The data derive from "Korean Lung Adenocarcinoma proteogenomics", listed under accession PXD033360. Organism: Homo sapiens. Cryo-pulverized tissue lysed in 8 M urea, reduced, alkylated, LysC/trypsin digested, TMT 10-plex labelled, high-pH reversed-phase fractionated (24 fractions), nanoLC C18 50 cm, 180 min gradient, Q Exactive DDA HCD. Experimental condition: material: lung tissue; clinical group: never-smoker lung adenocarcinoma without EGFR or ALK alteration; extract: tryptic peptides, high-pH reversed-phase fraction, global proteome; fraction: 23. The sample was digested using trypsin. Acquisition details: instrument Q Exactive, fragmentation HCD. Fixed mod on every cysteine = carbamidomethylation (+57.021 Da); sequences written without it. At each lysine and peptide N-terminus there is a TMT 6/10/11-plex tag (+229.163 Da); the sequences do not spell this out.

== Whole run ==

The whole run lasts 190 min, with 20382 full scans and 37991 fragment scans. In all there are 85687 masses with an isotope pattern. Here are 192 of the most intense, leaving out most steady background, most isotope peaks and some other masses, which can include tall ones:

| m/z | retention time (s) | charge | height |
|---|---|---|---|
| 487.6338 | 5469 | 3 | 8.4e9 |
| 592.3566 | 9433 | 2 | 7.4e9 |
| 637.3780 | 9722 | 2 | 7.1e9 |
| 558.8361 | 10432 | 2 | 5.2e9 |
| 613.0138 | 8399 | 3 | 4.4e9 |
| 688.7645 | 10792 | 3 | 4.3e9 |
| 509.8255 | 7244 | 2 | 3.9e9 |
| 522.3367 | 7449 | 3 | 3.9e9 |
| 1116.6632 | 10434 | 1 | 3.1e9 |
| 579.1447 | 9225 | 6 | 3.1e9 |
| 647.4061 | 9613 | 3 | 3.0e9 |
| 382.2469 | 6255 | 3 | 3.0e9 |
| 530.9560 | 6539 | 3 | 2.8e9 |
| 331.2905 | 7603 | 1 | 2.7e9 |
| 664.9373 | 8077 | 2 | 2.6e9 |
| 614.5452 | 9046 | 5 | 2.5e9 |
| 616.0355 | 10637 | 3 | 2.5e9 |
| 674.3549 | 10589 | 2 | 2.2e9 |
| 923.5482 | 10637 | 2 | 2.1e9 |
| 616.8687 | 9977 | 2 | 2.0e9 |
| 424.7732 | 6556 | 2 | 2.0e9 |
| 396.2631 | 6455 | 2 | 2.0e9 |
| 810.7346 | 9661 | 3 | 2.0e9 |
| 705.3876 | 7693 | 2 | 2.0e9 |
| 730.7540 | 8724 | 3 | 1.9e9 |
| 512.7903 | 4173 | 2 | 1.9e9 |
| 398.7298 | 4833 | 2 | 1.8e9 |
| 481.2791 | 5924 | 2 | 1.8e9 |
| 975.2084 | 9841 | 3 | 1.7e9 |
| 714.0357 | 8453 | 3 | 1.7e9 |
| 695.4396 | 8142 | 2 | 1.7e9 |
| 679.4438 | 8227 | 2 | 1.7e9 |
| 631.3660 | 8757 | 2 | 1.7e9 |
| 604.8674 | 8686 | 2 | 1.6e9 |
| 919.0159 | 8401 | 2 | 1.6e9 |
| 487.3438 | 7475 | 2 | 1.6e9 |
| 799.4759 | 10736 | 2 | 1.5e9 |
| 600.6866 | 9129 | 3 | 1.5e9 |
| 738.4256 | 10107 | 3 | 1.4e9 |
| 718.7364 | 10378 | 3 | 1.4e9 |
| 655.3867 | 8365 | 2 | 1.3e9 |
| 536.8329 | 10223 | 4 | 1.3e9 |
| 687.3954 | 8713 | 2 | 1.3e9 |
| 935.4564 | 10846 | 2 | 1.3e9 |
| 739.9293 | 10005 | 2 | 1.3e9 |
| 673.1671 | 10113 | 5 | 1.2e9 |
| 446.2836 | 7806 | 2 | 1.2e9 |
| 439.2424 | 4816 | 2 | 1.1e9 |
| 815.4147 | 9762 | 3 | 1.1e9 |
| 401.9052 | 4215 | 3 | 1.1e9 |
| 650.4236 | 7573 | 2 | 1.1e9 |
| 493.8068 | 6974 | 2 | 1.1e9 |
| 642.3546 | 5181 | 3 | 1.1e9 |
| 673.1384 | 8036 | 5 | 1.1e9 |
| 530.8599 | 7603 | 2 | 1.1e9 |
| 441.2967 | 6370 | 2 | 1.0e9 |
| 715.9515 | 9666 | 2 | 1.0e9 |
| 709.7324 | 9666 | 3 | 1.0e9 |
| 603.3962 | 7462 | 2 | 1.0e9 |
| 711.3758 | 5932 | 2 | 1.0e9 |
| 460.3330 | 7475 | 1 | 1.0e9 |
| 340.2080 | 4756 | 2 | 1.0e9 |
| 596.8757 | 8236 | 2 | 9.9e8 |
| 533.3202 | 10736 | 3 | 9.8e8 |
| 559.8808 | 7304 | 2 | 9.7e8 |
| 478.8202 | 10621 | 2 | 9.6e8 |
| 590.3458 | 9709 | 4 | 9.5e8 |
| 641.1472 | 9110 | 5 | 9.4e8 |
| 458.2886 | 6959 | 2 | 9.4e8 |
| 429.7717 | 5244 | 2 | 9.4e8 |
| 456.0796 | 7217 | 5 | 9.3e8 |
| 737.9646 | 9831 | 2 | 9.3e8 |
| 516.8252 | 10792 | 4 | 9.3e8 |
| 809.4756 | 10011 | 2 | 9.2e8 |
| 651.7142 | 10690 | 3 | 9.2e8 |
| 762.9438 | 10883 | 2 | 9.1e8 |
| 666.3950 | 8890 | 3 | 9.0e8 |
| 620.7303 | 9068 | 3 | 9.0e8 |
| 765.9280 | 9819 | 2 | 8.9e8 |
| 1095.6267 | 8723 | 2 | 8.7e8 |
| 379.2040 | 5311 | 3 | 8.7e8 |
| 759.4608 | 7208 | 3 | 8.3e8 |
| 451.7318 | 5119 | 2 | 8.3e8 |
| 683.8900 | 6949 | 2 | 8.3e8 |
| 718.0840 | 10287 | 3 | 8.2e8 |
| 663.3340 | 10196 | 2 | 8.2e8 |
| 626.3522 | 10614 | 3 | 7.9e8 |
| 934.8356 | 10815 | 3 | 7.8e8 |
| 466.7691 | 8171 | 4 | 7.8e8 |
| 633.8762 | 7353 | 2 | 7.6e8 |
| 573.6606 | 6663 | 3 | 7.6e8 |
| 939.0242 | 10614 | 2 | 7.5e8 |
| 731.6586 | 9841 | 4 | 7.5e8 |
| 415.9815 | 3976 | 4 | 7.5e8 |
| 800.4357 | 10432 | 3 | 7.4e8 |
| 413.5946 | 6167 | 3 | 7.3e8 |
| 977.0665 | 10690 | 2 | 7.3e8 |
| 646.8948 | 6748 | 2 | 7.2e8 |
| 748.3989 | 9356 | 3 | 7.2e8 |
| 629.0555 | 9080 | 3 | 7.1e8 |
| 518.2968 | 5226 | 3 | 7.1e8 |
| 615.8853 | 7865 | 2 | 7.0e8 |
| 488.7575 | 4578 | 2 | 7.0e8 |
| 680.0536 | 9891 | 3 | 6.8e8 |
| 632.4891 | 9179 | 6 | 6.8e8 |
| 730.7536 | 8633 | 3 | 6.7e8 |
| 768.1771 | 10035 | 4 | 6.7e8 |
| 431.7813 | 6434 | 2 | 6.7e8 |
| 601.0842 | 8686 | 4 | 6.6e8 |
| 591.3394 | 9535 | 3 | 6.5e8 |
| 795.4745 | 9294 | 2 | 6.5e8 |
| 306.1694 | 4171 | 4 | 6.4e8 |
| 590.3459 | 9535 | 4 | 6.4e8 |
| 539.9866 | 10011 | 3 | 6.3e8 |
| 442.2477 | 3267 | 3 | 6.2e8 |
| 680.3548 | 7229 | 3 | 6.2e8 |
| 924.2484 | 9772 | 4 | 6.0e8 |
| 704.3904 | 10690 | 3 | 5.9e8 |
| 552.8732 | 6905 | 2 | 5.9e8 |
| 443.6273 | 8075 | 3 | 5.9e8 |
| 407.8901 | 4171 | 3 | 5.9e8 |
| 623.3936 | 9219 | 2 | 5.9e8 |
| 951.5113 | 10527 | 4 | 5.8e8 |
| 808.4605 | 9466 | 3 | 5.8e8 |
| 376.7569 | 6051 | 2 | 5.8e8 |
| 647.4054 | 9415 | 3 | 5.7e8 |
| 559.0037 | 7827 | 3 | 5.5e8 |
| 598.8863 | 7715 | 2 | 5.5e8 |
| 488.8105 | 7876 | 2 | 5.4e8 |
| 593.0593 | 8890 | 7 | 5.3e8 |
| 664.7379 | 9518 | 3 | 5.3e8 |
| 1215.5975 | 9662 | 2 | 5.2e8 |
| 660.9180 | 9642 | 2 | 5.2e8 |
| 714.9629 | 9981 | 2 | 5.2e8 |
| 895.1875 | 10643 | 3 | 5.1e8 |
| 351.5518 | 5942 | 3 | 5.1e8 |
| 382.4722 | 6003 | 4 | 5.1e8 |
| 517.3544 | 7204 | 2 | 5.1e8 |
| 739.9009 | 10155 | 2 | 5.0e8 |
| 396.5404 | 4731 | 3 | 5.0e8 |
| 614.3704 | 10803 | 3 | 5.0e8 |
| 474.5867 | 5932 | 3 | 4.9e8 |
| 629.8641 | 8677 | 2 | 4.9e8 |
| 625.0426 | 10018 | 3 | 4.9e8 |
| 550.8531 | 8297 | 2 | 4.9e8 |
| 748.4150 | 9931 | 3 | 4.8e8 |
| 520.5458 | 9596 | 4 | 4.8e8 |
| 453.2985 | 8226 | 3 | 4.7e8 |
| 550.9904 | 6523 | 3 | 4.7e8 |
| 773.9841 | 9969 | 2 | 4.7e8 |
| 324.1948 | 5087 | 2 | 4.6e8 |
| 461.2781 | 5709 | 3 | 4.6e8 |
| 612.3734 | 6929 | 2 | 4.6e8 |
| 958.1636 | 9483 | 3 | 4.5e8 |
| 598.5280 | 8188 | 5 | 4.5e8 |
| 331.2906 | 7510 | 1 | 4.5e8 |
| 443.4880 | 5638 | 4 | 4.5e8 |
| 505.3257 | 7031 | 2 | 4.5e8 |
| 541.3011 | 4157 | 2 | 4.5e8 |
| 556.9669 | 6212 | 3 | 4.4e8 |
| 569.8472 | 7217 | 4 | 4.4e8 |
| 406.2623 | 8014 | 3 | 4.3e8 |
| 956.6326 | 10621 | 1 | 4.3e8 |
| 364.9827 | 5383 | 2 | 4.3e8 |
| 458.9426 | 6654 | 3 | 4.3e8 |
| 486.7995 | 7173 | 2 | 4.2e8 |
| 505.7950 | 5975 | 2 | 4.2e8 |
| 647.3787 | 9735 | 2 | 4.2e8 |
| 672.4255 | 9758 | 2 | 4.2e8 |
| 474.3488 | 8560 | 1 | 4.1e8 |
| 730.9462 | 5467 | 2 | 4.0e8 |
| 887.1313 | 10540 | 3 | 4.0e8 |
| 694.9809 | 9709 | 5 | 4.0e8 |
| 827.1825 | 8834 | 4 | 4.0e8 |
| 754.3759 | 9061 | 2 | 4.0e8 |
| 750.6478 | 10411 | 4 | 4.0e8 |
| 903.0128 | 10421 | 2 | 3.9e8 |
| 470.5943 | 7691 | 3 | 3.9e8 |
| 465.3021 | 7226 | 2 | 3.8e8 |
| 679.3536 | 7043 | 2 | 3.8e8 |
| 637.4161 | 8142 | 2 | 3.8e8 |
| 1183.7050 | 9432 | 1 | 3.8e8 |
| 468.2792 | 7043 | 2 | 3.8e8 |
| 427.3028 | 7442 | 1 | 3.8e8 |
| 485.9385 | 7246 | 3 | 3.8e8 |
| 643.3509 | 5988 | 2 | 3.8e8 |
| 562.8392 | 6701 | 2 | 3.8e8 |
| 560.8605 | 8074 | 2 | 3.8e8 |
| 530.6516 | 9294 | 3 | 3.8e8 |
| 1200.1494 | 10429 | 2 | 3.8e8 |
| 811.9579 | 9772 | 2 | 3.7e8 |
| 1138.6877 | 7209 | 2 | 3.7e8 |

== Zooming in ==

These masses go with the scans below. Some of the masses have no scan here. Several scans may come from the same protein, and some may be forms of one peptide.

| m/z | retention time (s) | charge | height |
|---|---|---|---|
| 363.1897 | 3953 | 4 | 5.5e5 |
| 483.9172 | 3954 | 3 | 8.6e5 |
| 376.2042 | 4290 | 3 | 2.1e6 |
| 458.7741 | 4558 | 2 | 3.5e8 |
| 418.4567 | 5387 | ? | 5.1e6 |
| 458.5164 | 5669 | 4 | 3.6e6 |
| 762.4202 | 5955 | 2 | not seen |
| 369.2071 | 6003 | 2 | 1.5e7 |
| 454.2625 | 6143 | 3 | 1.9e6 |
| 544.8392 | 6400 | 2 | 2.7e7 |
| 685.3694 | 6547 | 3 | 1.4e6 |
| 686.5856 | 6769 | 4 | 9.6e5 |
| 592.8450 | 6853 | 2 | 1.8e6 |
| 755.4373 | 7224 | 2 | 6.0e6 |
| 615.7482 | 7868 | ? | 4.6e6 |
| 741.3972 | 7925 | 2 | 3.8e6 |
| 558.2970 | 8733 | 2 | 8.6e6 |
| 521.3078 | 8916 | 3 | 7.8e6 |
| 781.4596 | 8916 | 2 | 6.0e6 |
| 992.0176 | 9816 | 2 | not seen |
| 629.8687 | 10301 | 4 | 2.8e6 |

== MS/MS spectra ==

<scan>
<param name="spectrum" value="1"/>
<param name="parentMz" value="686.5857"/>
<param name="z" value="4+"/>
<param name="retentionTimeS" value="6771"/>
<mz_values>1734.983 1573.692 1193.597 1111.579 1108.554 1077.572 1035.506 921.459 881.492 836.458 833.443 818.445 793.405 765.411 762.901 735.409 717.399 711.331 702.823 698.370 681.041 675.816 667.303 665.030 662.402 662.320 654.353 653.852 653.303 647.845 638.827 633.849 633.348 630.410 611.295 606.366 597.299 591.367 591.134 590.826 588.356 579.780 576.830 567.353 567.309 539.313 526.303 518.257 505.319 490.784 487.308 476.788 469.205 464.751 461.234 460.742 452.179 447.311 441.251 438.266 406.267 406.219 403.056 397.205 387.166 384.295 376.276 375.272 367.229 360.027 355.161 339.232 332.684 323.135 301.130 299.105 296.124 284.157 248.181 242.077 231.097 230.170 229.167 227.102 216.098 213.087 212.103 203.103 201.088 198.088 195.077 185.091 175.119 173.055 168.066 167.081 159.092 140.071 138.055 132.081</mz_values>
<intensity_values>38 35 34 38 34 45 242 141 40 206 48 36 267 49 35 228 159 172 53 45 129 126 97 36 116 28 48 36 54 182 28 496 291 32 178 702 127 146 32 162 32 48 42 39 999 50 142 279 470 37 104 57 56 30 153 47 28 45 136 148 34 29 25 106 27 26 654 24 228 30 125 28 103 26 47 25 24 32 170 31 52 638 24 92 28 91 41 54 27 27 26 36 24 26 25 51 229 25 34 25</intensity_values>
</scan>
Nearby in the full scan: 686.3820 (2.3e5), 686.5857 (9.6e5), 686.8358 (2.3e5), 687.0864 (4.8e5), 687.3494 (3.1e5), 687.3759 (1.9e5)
Suggested sequence: HAEPEQNWEAVDGSQTETEK (99%)
From: Cation-independent mannose-6-phosphate receptor (IGF2R, P11717)
Peak assignments:
159.092,immonium W
173.055,internal-DG
198.088,internal-SQ-18
201.088,internal-AE
203.103,internal-TE-28
213.087,internal-TE-18
216.098,internal-SQ
227.102,internal-EP
230.170,intact tag
231.097,internal-TE
284.157,b(3)(2+)
301.130,internal-NW
332.684,b(4)(2+)
339.232,a(1)
355.161,internal-PEQ
367.229,b(1)
376.276,y(1)
387.166,internal-WEA
397.205,b(5)(2+)
438.266,b(2)
461.234,b(6)(2+)
469.205,internal-PEQN
487.308,y(2)-18
505.319,y(2)
518.257,b(7)(2+)
539.313,a(3)
567.309,b(3)
588.356,y(3)-18
606.366,y(3)
611.295,b(8)(2+)
667.303,b(9)-17(2+)
675.816,b(9)(2+)
702.823,b(10)-17(2+)
711.331,b(10)(2+)
717.399,y(4)-18
735.409,y(4)
765.411,a(5)
793.405,b(5)
818.445,y(5)-18
836.458,y(5)
921.459,b(6)
1035.506,b(7)

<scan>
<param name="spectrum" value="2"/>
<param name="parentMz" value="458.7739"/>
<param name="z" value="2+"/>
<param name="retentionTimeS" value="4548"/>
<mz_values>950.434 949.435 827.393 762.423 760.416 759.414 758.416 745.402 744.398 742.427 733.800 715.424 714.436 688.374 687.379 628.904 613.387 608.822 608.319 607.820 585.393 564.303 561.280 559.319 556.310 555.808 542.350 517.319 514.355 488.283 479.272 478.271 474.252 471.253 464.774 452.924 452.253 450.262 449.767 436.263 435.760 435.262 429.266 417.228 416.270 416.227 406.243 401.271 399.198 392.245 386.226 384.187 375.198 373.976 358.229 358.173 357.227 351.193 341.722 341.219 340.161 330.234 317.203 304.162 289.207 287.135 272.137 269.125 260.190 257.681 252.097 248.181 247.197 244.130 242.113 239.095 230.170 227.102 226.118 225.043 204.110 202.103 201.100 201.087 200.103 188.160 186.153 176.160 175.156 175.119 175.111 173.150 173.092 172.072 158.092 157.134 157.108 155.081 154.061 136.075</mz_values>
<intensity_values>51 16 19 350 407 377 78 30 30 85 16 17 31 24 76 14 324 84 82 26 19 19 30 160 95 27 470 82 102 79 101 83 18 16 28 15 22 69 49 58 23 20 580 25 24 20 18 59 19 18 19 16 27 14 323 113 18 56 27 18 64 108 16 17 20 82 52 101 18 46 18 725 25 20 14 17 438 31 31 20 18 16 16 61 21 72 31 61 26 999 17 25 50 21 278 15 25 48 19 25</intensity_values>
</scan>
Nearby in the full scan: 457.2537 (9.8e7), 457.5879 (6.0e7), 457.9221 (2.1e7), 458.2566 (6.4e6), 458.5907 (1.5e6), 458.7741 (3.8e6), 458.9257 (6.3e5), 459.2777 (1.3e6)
Suggested sequence: AGAIAER (95%)
From: Laminin subunit beta-2 (LAMB2, P55268)
Peak assignments:
157.108,y(1)-18
158.092,y(1)-17
173.092,internal-AE-28
175.119,y(1)
201.087,internal-AE
230.170,intact tag
287.135,y(2)-17
304.162,y(2)
330.234,a(2)
358.173,y(3)-17
358.229,b(2)
375.198,y(3)
401.271,a(3)
429.266,b(3)
449.767,precursor-18(2+)
450.262,precursor-17(2+)
471.253,y(4)-17
488.283,y(4)
514.355,a(4)
542.350,b(4)
559.319,y(5)
585.393,a(5)
613.387,b(5)
714.436,a(6)
742.427,b(6)

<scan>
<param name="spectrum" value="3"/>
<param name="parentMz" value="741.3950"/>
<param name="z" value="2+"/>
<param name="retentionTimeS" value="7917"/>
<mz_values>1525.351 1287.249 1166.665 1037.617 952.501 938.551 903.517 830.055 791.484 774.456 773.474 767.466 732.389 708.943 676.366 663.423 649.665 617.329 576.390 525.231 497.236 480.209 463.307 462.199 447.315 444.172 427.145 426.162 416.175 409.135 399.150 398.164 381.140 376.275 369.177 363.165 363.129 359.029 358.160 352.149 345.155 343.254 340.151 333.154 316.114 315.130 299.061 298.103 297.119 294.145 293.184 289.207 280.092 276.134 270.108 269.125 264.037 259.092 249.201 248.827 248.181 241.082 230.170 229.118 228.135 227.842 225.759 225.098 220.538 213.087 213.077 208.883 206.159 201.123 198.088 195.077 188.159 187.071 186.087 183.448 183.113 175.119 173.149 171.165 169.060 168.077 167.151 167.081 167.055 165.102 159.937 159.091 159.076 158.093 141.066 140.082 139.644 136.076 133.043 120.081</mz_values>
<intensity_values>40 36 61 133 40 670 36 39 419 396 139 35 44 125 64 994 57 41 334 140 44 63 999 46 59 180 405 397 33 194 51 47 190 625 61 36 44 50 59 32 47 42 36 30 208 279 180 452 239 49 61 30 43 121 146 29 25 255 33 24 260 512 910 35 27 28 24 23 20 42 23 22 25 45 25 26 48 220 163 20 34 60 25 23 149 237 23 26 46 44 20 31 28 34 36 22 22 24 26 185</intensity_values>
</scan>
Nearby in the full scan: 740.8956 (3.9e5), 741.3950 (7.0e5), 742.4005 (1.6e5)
Suggested sequence: unidentified

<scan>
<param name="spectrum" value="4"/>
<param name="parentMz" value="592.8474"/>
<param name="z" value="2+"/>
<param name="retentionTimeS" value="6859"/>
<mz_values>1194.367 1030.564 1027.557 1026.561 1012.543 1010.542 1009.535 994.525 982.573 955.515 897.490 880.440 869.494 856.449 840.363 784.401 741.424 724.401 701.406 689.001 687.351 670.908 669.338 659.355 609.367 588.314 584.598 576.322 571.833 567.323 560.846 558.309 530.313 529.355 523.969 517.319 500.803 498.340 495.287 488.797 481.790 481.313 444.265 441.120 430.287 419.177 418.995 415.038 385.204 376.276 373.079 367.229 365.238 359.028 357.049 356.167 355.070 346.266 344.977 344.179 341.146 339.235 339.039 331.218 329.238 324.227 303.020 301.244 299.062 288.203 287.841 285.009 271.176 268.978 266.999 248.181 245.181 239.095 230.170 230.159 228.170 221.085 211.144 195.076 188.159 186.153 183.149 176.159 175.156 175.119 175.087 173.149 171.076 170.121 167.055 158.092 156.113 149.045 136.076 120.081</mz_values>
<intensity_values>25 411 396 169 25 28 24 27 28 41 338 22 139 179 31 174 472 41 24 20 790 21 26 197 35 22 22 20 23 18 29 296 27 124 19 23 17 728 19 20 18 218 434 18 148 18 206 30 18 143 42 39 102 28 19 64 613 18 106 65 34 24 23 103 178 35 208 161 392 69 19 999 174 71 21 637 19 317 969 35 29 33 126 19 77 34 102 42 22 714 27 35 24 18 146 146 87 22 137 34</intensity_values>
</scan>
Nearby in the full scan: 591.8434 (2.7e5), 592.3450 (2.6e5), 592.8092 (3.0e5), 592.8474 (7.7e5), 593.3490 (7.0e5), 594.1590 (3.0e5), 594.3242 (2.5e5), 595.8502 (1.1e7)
Suggested sequence: VDNEPIIR (99%)
From: Ras GTPase-activating protein 4 (RASA4, O43374) (or a close relative)
Peak assignments:
158.092,y(1)-17
175.119,y(1)
230.170,intact tag
271.176,y(2)-17
288.203,y(2)
301.244,a(1)
324.227,internal-PII
329.238,b(1)
341.146,internal-NEP
444.265,b(2)
481.313,y(4)-17
498.340,y(4)
530.313,a(3)
558.309,b(3)
609.367,y(5)-18
659.355,a(4)
669.338,b(4)-18
687.351,b(4)
724.401,y(6)-17
741.424,y(6)
784.401,b(5)
856.449,y(7)
869.494,a(6)
897.490,b(6)

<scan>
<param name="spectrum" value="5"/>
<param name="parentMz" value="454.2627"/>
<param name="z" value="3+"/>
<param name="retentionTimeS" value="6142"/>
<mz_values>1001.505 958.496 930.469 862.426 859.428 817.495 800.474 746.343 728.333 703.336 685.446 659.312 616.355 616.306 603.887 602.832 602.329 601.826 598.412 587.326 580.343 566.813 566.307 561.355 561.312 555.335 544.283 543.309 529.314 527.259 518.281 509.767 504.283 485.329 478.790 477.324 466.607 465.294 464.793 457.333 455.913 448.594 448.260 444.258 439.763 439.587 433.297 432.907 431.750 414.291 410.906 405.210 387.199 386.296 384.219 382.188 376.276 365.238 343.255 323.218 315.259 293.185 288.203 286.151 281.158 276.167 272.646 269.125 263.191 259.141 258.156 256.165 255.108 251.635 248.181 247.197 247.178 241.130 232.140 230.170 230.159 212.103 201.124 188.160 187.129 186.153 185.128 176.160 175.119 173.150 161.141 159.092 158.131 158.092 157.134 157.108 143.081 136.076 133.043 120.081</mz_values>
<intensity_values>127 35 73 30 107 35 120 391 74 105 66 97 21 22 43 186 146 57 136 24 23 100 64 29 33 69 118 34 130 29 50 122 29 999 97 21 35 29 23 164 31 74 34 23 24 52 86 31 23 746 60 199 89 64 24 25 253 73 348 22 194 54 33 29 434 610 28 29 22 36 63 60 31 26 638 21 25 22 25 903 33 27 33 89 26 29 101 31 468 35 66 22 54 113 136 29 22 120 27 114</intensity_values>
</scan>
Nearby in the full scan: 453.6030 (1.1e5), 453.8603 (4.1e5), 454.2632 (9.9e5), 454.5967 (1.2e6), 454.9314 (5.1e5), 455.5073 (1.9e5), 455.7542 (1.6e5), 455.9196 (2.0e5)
Suggested sequence: LAALSDRETR (99%)
From: Phosphatidylinositol-3,5-bisphosphate 3-phosphatase MTMR14 (MTMR14, Q8NCE2)
Peak assignments:
143.081,internal-AA
157.108,y(1)-18
157.134,internal-AL-28
158.092,y(1)-17
175.119,y(1)
185.128,internal-AL
201.124,internal-LS
230.170,intact tag
256.165,internal-AAL
258.156,y(2)-18
259.141,y(2)-17
272.646,y(4)-17(2+)
276.167,y(2)
281.158,y(4)(2+)
286.151,internal-RE
315.259,a(1)
343.255,b(1)
382.188,y(6)(2+)
386.296,a(2)
387.199,y(3)-18
405.210,y(3)
414.291,b(2)
448.260,precursor-18(3+)
457.333,a(3)
478.790,b(7)(2+)
485.329,b(3)
509.767,y(9)(2+)
543.309,b(8)(2+)
544.283,y(4)-17
561.312,y(4)
598.412,b(4)
659.312,y(5)-17
685.446,b(5)
746.343,y(6)-17
800.474,b(6)
859.428,y(7)-17
930.469,y(8)-17
1001.505,y(9)-17

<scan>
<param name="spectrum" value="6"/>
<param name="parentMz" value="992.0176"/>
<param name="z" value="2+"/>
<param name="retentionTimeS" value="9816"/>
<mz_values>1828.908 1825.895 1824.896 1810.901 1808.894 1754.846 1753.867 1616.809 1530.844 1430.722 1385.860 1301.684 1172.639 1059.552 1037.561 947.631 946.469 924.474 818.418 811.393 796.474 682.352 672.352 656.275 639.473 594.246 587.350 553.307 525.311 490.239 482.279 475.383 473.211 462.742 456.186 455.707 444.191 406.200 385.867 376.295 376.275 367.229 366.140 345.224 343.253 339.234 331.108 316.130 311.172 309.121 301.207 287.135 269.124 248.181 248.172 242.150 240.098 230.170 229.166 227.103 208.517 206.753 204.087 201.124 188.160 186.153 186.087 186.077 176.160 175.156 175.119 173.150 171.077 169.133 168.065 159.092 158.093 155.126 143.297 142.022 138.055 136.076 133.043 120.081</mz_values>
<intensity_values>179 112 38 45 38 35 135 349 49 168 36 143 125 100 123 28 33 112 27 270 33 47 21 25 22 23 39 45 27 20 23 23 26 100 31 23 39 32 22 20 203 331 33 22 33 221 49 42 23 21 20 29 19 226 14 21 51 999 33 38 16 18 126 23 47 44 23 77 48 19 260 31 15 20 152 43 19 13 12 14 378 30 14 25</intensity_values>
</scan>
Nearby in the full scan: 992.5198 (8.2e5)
Suggested sequence: HWEEILQQSLWER (99%)
From: Dynamin-like GTPase OPA1, mitochondrial (OPA1, O60313)
Peak assignments:
158.093,y(1)-17
159.092,immonium W
175.119,y(1)
230.170,intact tag
287.135,y(2)-17
339.234,a(1)
367.229,b(1)
473.211,y(3)-17
490.239,y(3)
525.311,a(2)
553.307,b(2)
672.352,y(5)-18
682.352,b(3)
811.393,b(4)
818.418,y(6)
924.474,b(5)
946.469,y(7)
1037.561,b(6)
1059.552,y(8)
1172.639,y(9)
1301.684,y(10)
1430.722,y(11)
1616.809,y(12)
1808.894,b(12)

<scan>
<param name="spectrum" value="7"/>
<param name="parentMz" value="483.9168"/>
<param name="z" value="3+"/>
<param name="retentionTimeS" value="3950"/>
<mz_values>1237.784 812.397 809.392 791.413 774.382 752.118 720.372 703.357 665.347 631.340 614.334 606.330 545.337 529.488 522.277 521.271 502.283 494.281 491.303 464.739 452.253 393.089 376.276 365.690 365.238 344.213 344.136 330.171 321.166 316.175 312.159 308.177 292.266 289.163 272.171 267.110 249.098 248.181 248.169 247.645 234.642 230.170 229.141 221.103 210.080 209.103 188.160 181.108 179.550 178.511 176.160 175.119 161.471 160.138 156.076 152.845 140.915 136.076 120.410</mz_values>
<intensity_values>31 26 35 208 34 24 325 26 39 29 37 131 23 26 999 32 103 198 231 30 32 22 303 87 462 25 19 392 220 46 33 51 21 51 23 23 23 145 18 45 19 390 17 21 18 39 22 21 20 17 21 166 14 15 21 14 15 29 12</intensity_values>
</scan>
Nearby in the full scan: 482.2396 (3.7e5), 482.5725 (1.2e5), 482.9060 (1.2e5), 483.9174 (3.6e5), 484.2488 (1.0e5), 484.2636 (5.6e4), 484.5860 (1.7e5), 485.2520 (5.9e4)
Suggested sequence: YEHANDDK (99%)
From: Pyridoxal-dependent decarboxylase domain-containing protein 1 (PDXDC1, Q6P996)
Peak assignments:
136.076,immonium Y
181.108,internal-HA-28
209.103,internal-HA
230.170,intact tag
249.098,internal-EH-18
267.110,internal-EH
321.166,b(3)-18(2+)
330.171,b(3)(2+)
365.238,a(1)
365.690,b(4)(2+)
376.276,y(1)
464.739,y(6)(2+)
491.303,y(2)
494.281,a(2)
522.277,b(2)
606.330,y(3)
631.340,a(3)
720.372,y(4)
774.382,y(5)-17
791.413,y(5)

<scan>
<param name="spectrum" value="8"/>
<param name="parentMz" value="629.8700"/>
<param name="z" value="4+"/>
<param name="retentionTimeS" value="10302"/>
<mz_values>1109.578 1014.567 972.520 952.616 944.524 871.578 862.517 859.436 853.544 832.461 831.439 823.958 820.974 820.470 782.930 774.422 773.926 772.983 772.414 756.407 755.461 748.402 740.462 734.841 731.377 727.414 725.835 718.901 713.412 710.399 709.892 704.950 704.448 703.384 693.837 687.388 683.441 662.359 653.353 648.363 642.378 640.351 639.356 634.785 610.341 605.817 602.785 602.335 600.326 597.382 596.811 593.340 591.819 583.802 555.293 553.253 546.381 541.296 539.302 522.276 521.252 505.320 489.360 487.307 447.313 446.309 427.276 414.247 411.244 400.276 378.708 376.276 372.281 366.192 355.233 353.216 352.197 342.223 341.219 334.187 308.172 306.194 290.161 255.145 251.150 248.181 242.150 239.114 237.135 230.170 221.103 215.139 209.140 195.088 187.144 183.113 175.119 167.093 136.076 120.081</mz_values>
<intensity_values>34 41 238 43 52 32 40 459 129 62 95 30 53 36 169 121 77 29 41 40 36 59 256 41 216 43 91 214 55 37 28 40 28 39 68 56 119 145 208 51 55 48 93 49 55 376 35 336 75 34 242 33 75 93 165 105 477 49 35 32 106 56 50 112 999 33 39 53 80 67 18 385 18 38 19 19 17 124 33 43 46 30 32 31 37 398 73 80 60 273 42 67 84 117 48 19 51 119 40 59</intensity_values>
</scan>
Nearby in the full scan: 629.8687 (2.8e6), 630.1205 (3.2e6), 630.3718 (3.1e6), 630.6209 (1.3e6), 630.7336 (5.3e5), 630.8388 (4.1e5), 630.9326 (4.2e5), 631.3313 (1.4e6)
Suggested sequence: GLSDEQIHTILQVLGHVAK (99%)
From: E3 ubiquitin-protein ligase RNF25 (RNF25, Q96BH1)
Peak assignments:
167.093,internal-GH-28
187.144,internal-TI-28
195.088,internal-GH
209.140,internal-HV-28
215.139,internal-TI
221.103,internal-HT-18
230.170,intact tag
237.135,internal-HV
239.114,internal-HT
242.150,internal-QI
251.150,internal-IH
308.172,internal-LGH
334.187,internal-IHT-18
341.219,internal-LQV
342.223,y(4)(2+)
352.197,internal-IHT
355.233,internal-ILQ
372.281,a(2)
376.276,y(1)
400.276,b(2)
427.276,y(6)(2+)
447.313,y(2)
487.307,b(3)
546.381,y(3)
555.293,b(8)(2+)
596.811,b(9)-18(2+)
597.382,y(9)(2+)
602.335,b(4)
605.817,b(9)(2+)
653.353,b(10)-18(2+)
662.359,b(10)(2+)
683.441,y(4)
703.384,a(5)
704.448,y(11)(2+)
704.950,y(11)(2+) iso1
709.892,b(11)-18(2+)
710.399,b(11)-18(2+) iso1
718.901,b(11)(2+)
731.377,b(5)
740.462,y(5)
772.983,y(12)(2+)
773.926,b(12)-18(2+)
774.422,b(12)-17(2+)
782.930,b(12)(2+)
823.958,b(13)-17(2+)
831.439,a(6)
832.461,b(13)(2+)
853.544,y(6)
859.436,b(6)
944.524,a(7)
952.616,y(7)
972.520,b(7)
1109.578,b(8)

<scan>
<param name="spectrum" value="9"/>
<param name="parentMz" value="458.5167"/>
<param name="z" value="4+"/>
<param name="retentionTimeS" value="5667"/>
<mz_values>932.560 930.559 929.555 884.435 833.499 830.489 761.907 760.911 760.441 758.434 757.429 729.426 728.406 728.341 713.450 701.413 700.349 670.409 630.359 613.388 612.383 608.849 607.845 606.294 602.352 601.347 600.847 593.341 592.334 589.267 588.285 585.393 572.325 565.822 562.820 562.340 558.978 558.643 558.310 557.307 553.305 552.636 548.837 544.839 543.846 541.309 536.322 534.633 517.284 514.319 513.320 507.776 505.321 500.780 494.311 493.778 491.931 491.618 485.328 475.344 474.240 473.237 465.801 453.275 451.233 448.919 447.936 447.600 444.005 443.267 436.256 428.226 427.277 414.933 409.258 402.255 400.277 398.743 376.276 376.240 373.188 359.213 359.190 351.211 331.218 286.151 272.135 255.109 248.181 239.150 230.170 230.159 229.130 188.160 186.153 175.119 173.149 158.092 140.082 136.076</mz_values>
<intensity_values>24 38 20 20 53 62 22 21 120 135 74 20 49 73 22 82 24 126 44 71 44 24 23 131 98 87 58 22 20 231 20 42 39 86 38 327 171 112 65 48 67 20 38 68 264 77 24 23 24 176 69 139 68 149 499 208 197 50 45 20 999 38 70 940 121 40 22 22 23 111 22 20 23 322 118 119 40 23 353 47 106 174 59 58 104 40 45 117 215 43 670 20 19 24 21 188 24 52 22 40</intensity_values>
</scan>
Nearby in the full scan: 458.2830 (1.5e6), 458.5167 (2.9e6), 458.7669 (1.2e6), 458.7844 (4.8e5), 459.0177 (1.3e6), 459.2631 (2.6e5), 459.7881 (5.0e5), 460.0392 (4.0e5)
Suggested sequence: EDDRVGLVRGEK (99%)
From: Cation-independent mannose-6-phosphate receptor (IGF2R, P11717)
Peak assignments:
230.170,intact tag
272.135,internal-DR
331.218,a(1)
351.211,y(4)-17(2+)
359.213,b(1)
373.188,b(4)(2+)
376.276,y(1)
409.258,y(5)(2+)
414.933,y(9)(3+)
428.226,internal-DRVG
451.233,b(6)(2+)
453.275,y(10)(3+)
465.801,y(6)(2+)
474.240,b(2)
491.618,y(11)(3+)
494.311,y(7)(2+)
505.321,y(2)
507.776,b(7)(2+)
543.846,y(8)(2+)
557.307,b(8)(2+)
562.340,y(3)
589.267,b(3)
613.388,y(9)-17(2+)
670.409,y(10)-18(2+)
701.413,y(4)-17
728.341,b(4)-17
728.406,y(11)-17(2+)
884.435,b(6)-17

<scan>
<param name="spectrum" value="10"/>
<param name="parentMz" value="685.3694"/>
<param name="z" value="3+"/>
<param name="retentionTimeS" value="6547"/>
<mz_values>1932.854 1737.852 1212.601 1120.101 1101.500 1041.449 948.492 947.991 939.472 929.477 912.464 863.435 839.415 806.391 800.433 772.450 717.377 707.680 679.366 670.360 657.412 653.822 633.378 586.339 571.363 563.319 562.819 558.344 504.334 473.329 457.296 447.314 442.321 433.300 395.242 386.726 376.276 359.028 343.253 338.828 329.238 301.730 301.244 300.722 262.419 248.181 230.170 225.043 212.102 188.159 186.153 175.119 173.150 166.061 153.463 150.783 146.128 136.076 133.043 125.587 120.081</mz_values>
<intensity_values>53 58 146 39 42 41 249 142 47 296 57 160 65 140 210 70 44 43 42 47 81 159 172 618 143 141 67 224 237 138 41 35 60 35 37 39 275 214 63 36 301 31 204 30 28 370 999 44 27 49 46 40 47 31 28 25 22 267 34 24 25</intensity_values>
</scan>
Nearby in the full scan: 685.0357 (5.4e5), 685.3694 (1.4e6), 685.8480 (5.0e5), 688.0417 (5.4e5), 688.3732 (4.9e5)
Suggested sequence: VIEDNEYTAREGAK selected as M+1 (99%)
From: Tyrosine-protein kinase Lyn (LYN, P07948) (or a close relative)
Peak assignments:
136.076,immonium Y
230.170,intact tag
301.244,a(1)
329.238,b(1)
376.276,y(1)
386.726,y(5)-17(2+)
395.242,y(5)(2+)
442.321,b(2)
447.314,y(2)
504.334,y(3)
562.819,y(8)(2+)
563.319,y(8)(2+) iso1
571.363,b(3)
633.378,y(4)
679.366,precursor-17(3+)
772.450,y(5)-17
800.433,b(5)
806.391,y(12)(2+)
839.415,b(13)(2+)
929.477,b(6)

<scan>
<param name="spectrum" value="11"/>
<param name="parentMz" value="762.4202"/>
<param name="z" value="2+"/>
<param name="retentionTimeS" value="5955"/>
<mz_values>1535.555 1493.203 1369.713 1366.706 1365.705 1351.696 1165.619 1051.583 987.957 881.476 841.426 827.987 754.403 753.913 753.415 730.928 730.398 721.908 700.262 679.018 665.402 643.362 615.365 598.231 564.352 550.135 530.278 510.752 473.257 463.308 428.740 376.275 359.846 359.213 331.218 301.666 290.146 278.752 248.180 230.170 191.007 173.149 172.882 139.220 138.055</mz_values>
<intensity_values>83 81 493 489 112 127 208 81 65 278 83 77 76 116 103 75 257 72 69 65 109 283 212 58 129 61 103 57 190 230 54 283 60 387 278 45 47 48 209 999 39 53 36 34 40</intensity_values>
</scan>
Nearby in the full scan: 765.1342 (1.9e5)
Suggested sequence: ENGLSETTSK (99%)
From: Histone-lysine N-methyltransferase SETDB1 (SETDB1, Q15047)
Peak assignments:
230.170,intact tag
331.218,a(1)
359.213,b(1)
376.275,y(1)
463.308,y(2)
473.257,b(2)
530.278,b(3)
564.352,y(3)
615.365,a(4)
643.362,b(4)
665.402,y(4)
730.398,b(5)
753.415,precursor-18(2+)
753.913,precursor-17(2+)
841.426,b(6)-18
881.476,y(6)
1051.583,y(8)
1165.619,y(9)

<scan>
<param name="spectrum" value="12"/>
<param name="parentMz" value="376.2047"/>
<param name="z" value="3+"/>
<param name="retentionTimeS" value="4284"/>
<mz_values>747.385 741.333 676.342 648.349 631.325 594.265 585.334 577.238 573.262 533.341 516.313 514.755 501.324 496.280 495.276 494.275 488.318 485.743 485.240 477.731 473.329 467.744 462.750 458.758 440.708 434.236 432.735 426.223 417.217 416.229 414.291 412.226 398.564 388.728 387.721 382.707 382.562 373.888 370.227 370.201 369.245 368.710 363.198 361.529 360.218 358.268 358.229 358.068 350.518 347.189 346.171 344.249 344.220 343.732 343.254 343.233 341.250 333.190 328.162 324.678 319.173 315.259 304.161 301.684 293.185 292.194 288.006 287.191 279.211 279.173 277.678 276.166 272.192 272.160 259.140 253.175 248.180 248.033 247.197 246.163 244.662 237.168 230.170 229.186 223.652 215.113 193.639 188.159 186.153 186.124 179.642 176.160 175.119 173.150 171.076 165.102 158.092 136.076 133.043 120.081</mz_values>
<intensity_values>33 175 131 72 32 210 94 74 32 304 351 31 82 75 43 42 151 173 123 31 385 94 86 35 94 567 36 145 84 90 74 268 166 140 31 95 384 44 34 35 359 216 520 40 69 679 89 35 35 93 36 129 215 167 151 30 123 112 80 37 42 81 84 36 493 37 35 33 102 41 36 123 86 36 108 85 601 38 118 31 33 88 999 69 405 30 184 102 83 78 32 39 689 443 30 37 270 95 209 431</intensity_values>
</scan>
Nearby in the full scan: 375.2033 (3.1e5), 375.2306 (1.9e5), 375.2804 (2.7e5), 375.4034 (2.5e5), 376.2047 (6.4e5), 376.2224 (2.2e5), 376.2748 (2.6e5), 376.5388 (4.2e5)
Suggested sequence: RFCASTR (99%)
From: Lipid droplet-regulating VLDL assembly factor AUP1 (AUP1, Q9Y679)
Peak assignments:
120.081,immonium F
133.043,immonium C(cam)
158.092,y(1)-17
175.119,y(1)
193.639,b(1)(2+)
230.170,intact tag
259.140,y(2)-17
276.166,y(2)
346.171,y(3)-17
347.189,b(3)(2+)
363.198,y(3)
370.201,precursor-18(3+)
382.707,b(4)(2+)
416.229,y(4)-18
426.223,b(5)(2+)
434.236,y(4)
467.744,b(6)-18(2+)
516.313,b(2)-17
533.341,b(2)
577.238,y(5)-17
594.265,y(5)
676.342,b(3)-17
741.333,y(6)
747.385,b(4)-17

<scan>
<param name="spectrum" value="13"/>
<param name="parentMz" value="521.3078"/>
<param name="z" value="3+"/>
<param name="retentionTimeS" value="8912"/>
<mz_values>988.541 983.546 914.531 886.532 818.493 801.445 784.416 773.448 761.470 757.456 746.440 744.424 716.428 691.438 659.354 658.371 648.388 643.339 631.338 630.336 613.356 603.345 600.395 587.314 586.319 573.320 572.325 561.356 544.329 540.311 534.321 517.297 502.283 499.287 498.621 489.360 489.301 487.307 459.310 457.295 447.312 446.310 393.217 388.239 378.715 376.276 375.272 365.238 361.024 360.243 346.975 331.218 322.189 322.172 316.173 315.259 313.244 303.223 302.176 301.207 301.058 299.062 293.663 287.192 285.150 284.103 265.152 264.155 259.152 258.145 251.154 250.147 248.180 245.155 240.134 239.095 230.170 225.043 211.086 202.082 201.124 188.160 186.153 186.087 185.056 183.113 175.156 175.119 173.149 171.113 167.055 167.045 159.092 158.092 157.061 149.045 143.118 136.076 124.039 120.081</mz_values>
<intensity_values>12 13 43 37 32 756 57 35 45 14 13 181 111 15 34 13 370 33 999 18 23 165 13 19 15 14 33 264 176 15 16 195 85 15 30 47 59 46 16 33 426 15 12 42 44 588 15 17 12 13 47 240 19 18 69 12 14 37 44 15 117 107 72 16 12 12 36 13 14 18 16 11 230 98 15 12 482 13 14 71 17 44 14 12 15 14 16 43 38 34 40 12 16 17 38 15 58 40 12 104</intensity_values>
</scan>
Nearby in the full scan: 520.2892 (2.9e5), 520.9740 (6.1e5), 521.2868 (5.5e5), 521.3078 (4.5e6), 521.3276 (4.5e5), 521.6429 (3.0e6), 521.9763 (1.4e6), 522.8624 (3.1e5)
Suggested sequence: TWNLGLSNAK (99%)
From: Cation-independent mannose-6-phosphate receptor (IGF2R, P11717)
Peak assignments:
143.118,internal-LG-28
158.092,internal-NA-28
159.092,immonium W
171.113,internal-LG
183.113,internal-LS-18
186.087,internal-NA
201.124,internal-LS
202.082,internal-SN
230.170,intact tag
240.134,internal-GLS-18
258.145,internal-GLS
303.223,a(1)
331.218,b(1)
376.276,y(1)
447.312,y(2)
489.301,a(2)
499.287,b(2)-18
517.297,b(2)
544.329,y(3)-17
561.356,y(3)
603.345,a(3)
631.338,b(3)
648.388,y(4)
716.428,a(4)
744.424,b(4)
761.470,y(5)
773.448,a(5)
784.416,b(5)-17
801.445,b(5)
818.493,y(6)
886.532,a(6)
914.531,b(6)
983.546,b(7)-18

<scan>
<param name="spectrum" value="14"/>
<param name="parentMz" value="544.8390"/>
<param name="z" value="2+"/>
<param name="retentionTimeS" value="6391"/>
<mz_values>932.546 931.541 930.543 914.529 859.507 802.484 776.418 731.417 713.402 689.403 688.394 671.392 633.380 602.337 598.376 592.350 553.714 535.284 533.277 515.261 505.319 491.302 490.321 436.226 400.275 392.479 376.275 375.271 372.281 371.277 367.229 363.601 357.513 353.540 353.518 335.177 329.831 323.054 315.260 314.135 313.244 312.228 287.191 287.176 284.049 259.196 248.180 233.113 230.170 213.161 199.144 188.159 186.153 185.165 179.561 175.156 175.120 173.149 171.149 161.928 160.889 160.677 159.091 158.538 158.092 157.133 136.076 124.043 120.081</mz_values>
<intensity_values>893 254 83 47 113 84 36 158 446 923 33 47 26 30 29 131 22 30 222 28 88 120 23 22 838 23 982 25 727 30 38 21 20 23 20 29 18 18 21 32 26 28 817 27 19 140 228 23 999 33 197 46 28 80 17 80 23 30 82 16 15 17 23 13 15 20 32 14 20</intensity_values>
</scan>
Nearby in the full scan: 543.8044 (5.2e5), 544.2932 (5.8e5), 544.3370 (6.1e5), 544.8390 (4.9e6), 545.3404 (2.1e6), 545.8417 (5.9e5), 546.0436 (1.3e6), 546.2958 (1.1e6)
Suggested sequence: none found

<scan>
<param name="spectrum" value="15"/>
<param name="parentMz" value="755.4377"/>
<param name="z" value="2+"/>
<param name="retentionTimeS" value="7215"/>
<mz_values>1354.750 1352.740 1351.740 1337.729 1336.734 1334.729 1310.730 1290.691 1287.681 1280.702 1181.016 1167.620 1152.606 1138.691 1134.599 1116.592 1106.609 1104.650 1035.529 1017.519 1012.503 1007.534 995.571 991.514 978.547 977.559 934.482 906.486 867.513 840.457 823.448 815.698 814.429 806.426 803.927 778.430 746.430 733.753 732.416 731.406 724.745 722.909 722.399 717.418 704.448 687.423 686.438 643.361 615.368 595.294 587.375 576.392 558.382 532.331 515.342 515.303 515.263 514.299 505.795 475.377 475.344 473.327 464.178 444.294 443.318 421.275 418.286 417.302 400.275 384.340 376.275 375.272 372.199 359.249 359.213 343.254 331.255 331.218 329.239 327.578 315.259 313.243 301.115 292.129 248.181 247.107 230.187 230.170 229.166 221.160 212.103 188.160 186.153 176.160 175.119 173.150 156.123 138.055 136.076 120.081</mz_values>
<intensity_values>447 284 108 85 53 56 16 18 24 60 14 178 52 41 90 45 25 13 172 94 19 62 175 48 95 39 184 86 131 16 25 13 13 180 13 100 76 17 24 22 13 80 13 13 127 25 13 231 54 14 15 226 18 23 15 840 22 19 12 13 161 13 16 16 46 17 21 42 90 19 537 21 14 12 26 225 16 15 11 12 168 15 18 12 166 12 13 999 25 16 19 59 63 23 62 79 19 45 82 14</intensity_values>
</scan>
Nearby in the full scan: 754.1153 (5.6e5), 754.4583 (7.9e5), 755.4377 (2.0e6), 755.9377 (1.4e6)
Suggested sequence: LGDQYQTVK (99%)
From: Laminin subunit beta-2 (LAMB2, P55268)
Peak assignments:
136.076,immonium Y
230.170,intact tag
292.129,internal-QY
301.115,internal-GDQ
315.259,a(1)
343.254,b(1)
359.249,y(1)-17
376.275,y(1)
400.275,b(2)
464.178,internal-GDQY
475.344,y(2)
515.303,b(3)
558.382,y(3)-18
576.392,y(3)
615.368,a(4)
643.361,b(4)
686.438,y(4)-18
687.423,y(4)-17
704.448,y(4)
746.430,precursor-18(2+)
778.430,a(5)
806.426,b(5)
867.513,y(5)
906.486,a(6)
934.482,b(6)
977.559,y(6)-18
978.547,y(6)-17
995.571,y(6)
1007.534,a(7)
1017.519,b(7)-18
1035.529,b(7)
1106.609,a(8)
1116.592,b(8)-18
1134.599,b(8)
1167.620,y(8)

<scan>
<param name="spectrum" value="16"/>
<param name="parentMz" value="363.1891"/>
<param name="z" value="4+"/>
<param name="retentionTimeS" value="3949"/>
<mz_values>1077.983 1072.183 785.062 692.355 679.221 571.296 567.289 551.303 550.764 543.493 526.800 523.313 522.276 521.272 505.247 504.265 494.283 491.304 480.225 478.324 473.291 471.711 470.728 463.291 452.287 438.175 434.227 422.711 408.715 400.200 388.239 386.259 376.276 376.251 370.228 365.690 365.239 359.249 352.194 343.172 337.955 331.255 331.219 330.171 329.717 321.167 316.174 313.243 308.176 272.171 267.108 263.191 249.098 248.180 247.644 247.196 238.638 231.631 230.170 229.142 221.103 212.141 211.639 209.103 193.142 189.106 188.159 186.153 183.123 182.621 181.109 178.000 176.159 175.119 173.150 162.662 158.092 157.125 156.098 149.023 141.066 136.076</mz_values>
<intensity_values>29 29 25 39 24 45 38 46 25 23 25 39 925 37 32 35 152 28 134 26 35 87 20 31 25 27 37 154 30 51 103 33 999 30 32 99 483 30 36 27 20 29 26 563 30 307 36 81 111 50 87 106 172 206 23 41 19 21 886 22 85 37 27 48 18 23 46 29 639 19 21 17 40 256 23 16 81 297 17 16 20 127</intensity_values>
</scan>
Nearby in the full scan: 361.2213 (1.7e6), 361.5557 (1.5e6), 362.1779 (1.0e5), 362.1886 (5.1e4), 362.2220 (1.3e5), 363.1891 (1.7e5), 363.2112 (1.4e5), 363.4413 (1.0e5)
The same neutral mass as scan 7, in a different charge state and at about the same time. Recurring here: scan 7's b(2), b(3)(2+), b(4)(2+), y(1) and y(2).
Suggested sequence: YEHANDDK (98%)
From: Pyridoxal-dependent decarboxylase domain-containing protein 1 (PDXDC1, Q6P996)
Peak assignments:
136.076,immonium Y
181.109,internal-HA-28
209.103,internal-HA
230.170,intact tag
249.098,internal-EH-18
267.108,internal-EH
321.167,b(3)-18(2+)
330.171,b(3)(2+)
359.249,y(1)-17
365.239,a(1)
365.690,b(4)(2+)
376.276,y(1)
422.711,b(5)(2+)
438.175,internal-HAND
471.711,b(6)-17(2+)
473.291,y(2)-18
480.225,b(6)(2+)
491.304,y(2)
494.283,a(2)
504.265,b(2)-18
522.276,b(2)

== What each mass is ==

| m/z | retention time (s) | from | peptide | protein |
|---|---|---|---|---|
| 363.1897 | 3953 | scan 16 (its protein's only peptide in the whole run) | YEHANDDK | PDXDC1 (rests on one peptide) |
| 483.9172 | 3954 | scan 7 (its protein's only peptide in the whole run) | YEHANDDK | PDXDC1 (rests on one peptide) |
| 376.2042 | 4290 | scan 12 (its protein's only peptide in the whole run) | RFCASTR | AUP1 (rests on one peptide) |
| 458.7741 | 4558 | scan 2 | AGAIAER | LAMB2 |
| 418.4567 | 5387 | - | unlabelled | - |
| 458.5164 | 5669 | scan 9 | EDDRVGLVRGEK | IGF2R |
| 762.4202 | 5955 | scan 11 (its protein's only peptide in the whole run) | ENGLSETTSK | SETDB1 (rests on one peptide) |
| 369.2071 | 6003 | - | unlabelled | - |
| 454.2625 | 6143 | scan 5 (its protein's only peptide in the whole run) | LAALSDRETR | MTMR14 (rests on one peptide) |
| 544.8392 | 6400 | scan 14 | unlabelled | - |
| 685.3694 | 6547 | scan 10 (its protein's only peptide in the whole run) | VIEDNEYTAREGAK selected as M+1 | LYN (or a close relative) (rests on one peptide) |
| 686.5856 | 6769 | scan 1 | HAEPEQNWEAVDGSQTETEK | IGF2R |
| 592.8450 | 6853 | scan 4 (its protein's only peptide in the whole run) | VDNEPIIR | RASA4 (or a close relative) (rests on one peptide) |
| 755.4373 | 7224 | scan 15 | LGDQYQTVK | LAMB2 |
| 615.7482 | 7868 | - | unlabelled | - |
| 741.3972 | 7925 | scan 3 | unlabelled | - |
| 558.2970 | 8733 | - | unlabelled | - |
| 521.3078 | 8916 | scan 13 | TWNLGLSNAK | IGF2R |
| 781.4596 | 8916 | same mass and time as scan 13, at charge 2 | TWNLGLSNAK | IGF2R |
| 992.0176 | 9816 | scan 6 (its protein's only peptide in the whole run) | HWEEILQQSLWER | OPA1 (rests on one peptide) |
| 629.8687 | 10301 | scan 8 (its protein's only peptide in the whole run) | GLSDEQIHTILQVLGHVAK | RNF25 (rests on one peptide) |

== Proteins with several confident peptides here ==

- Scans 1, 9 and 13: 3 peptides of Cation-independent mannose-6-phosphate receptor (IGF2R, P11717). These scans cover residues 492-511, 688-697 and 2447-2458 of its 2491 residues.
- Scans 2 and 15: 2 peptides of Laminin subunit beta-2 (LAMB2, P55268). These scans cover residues 1556-1562 and 1706-1714 of its 1798 residues.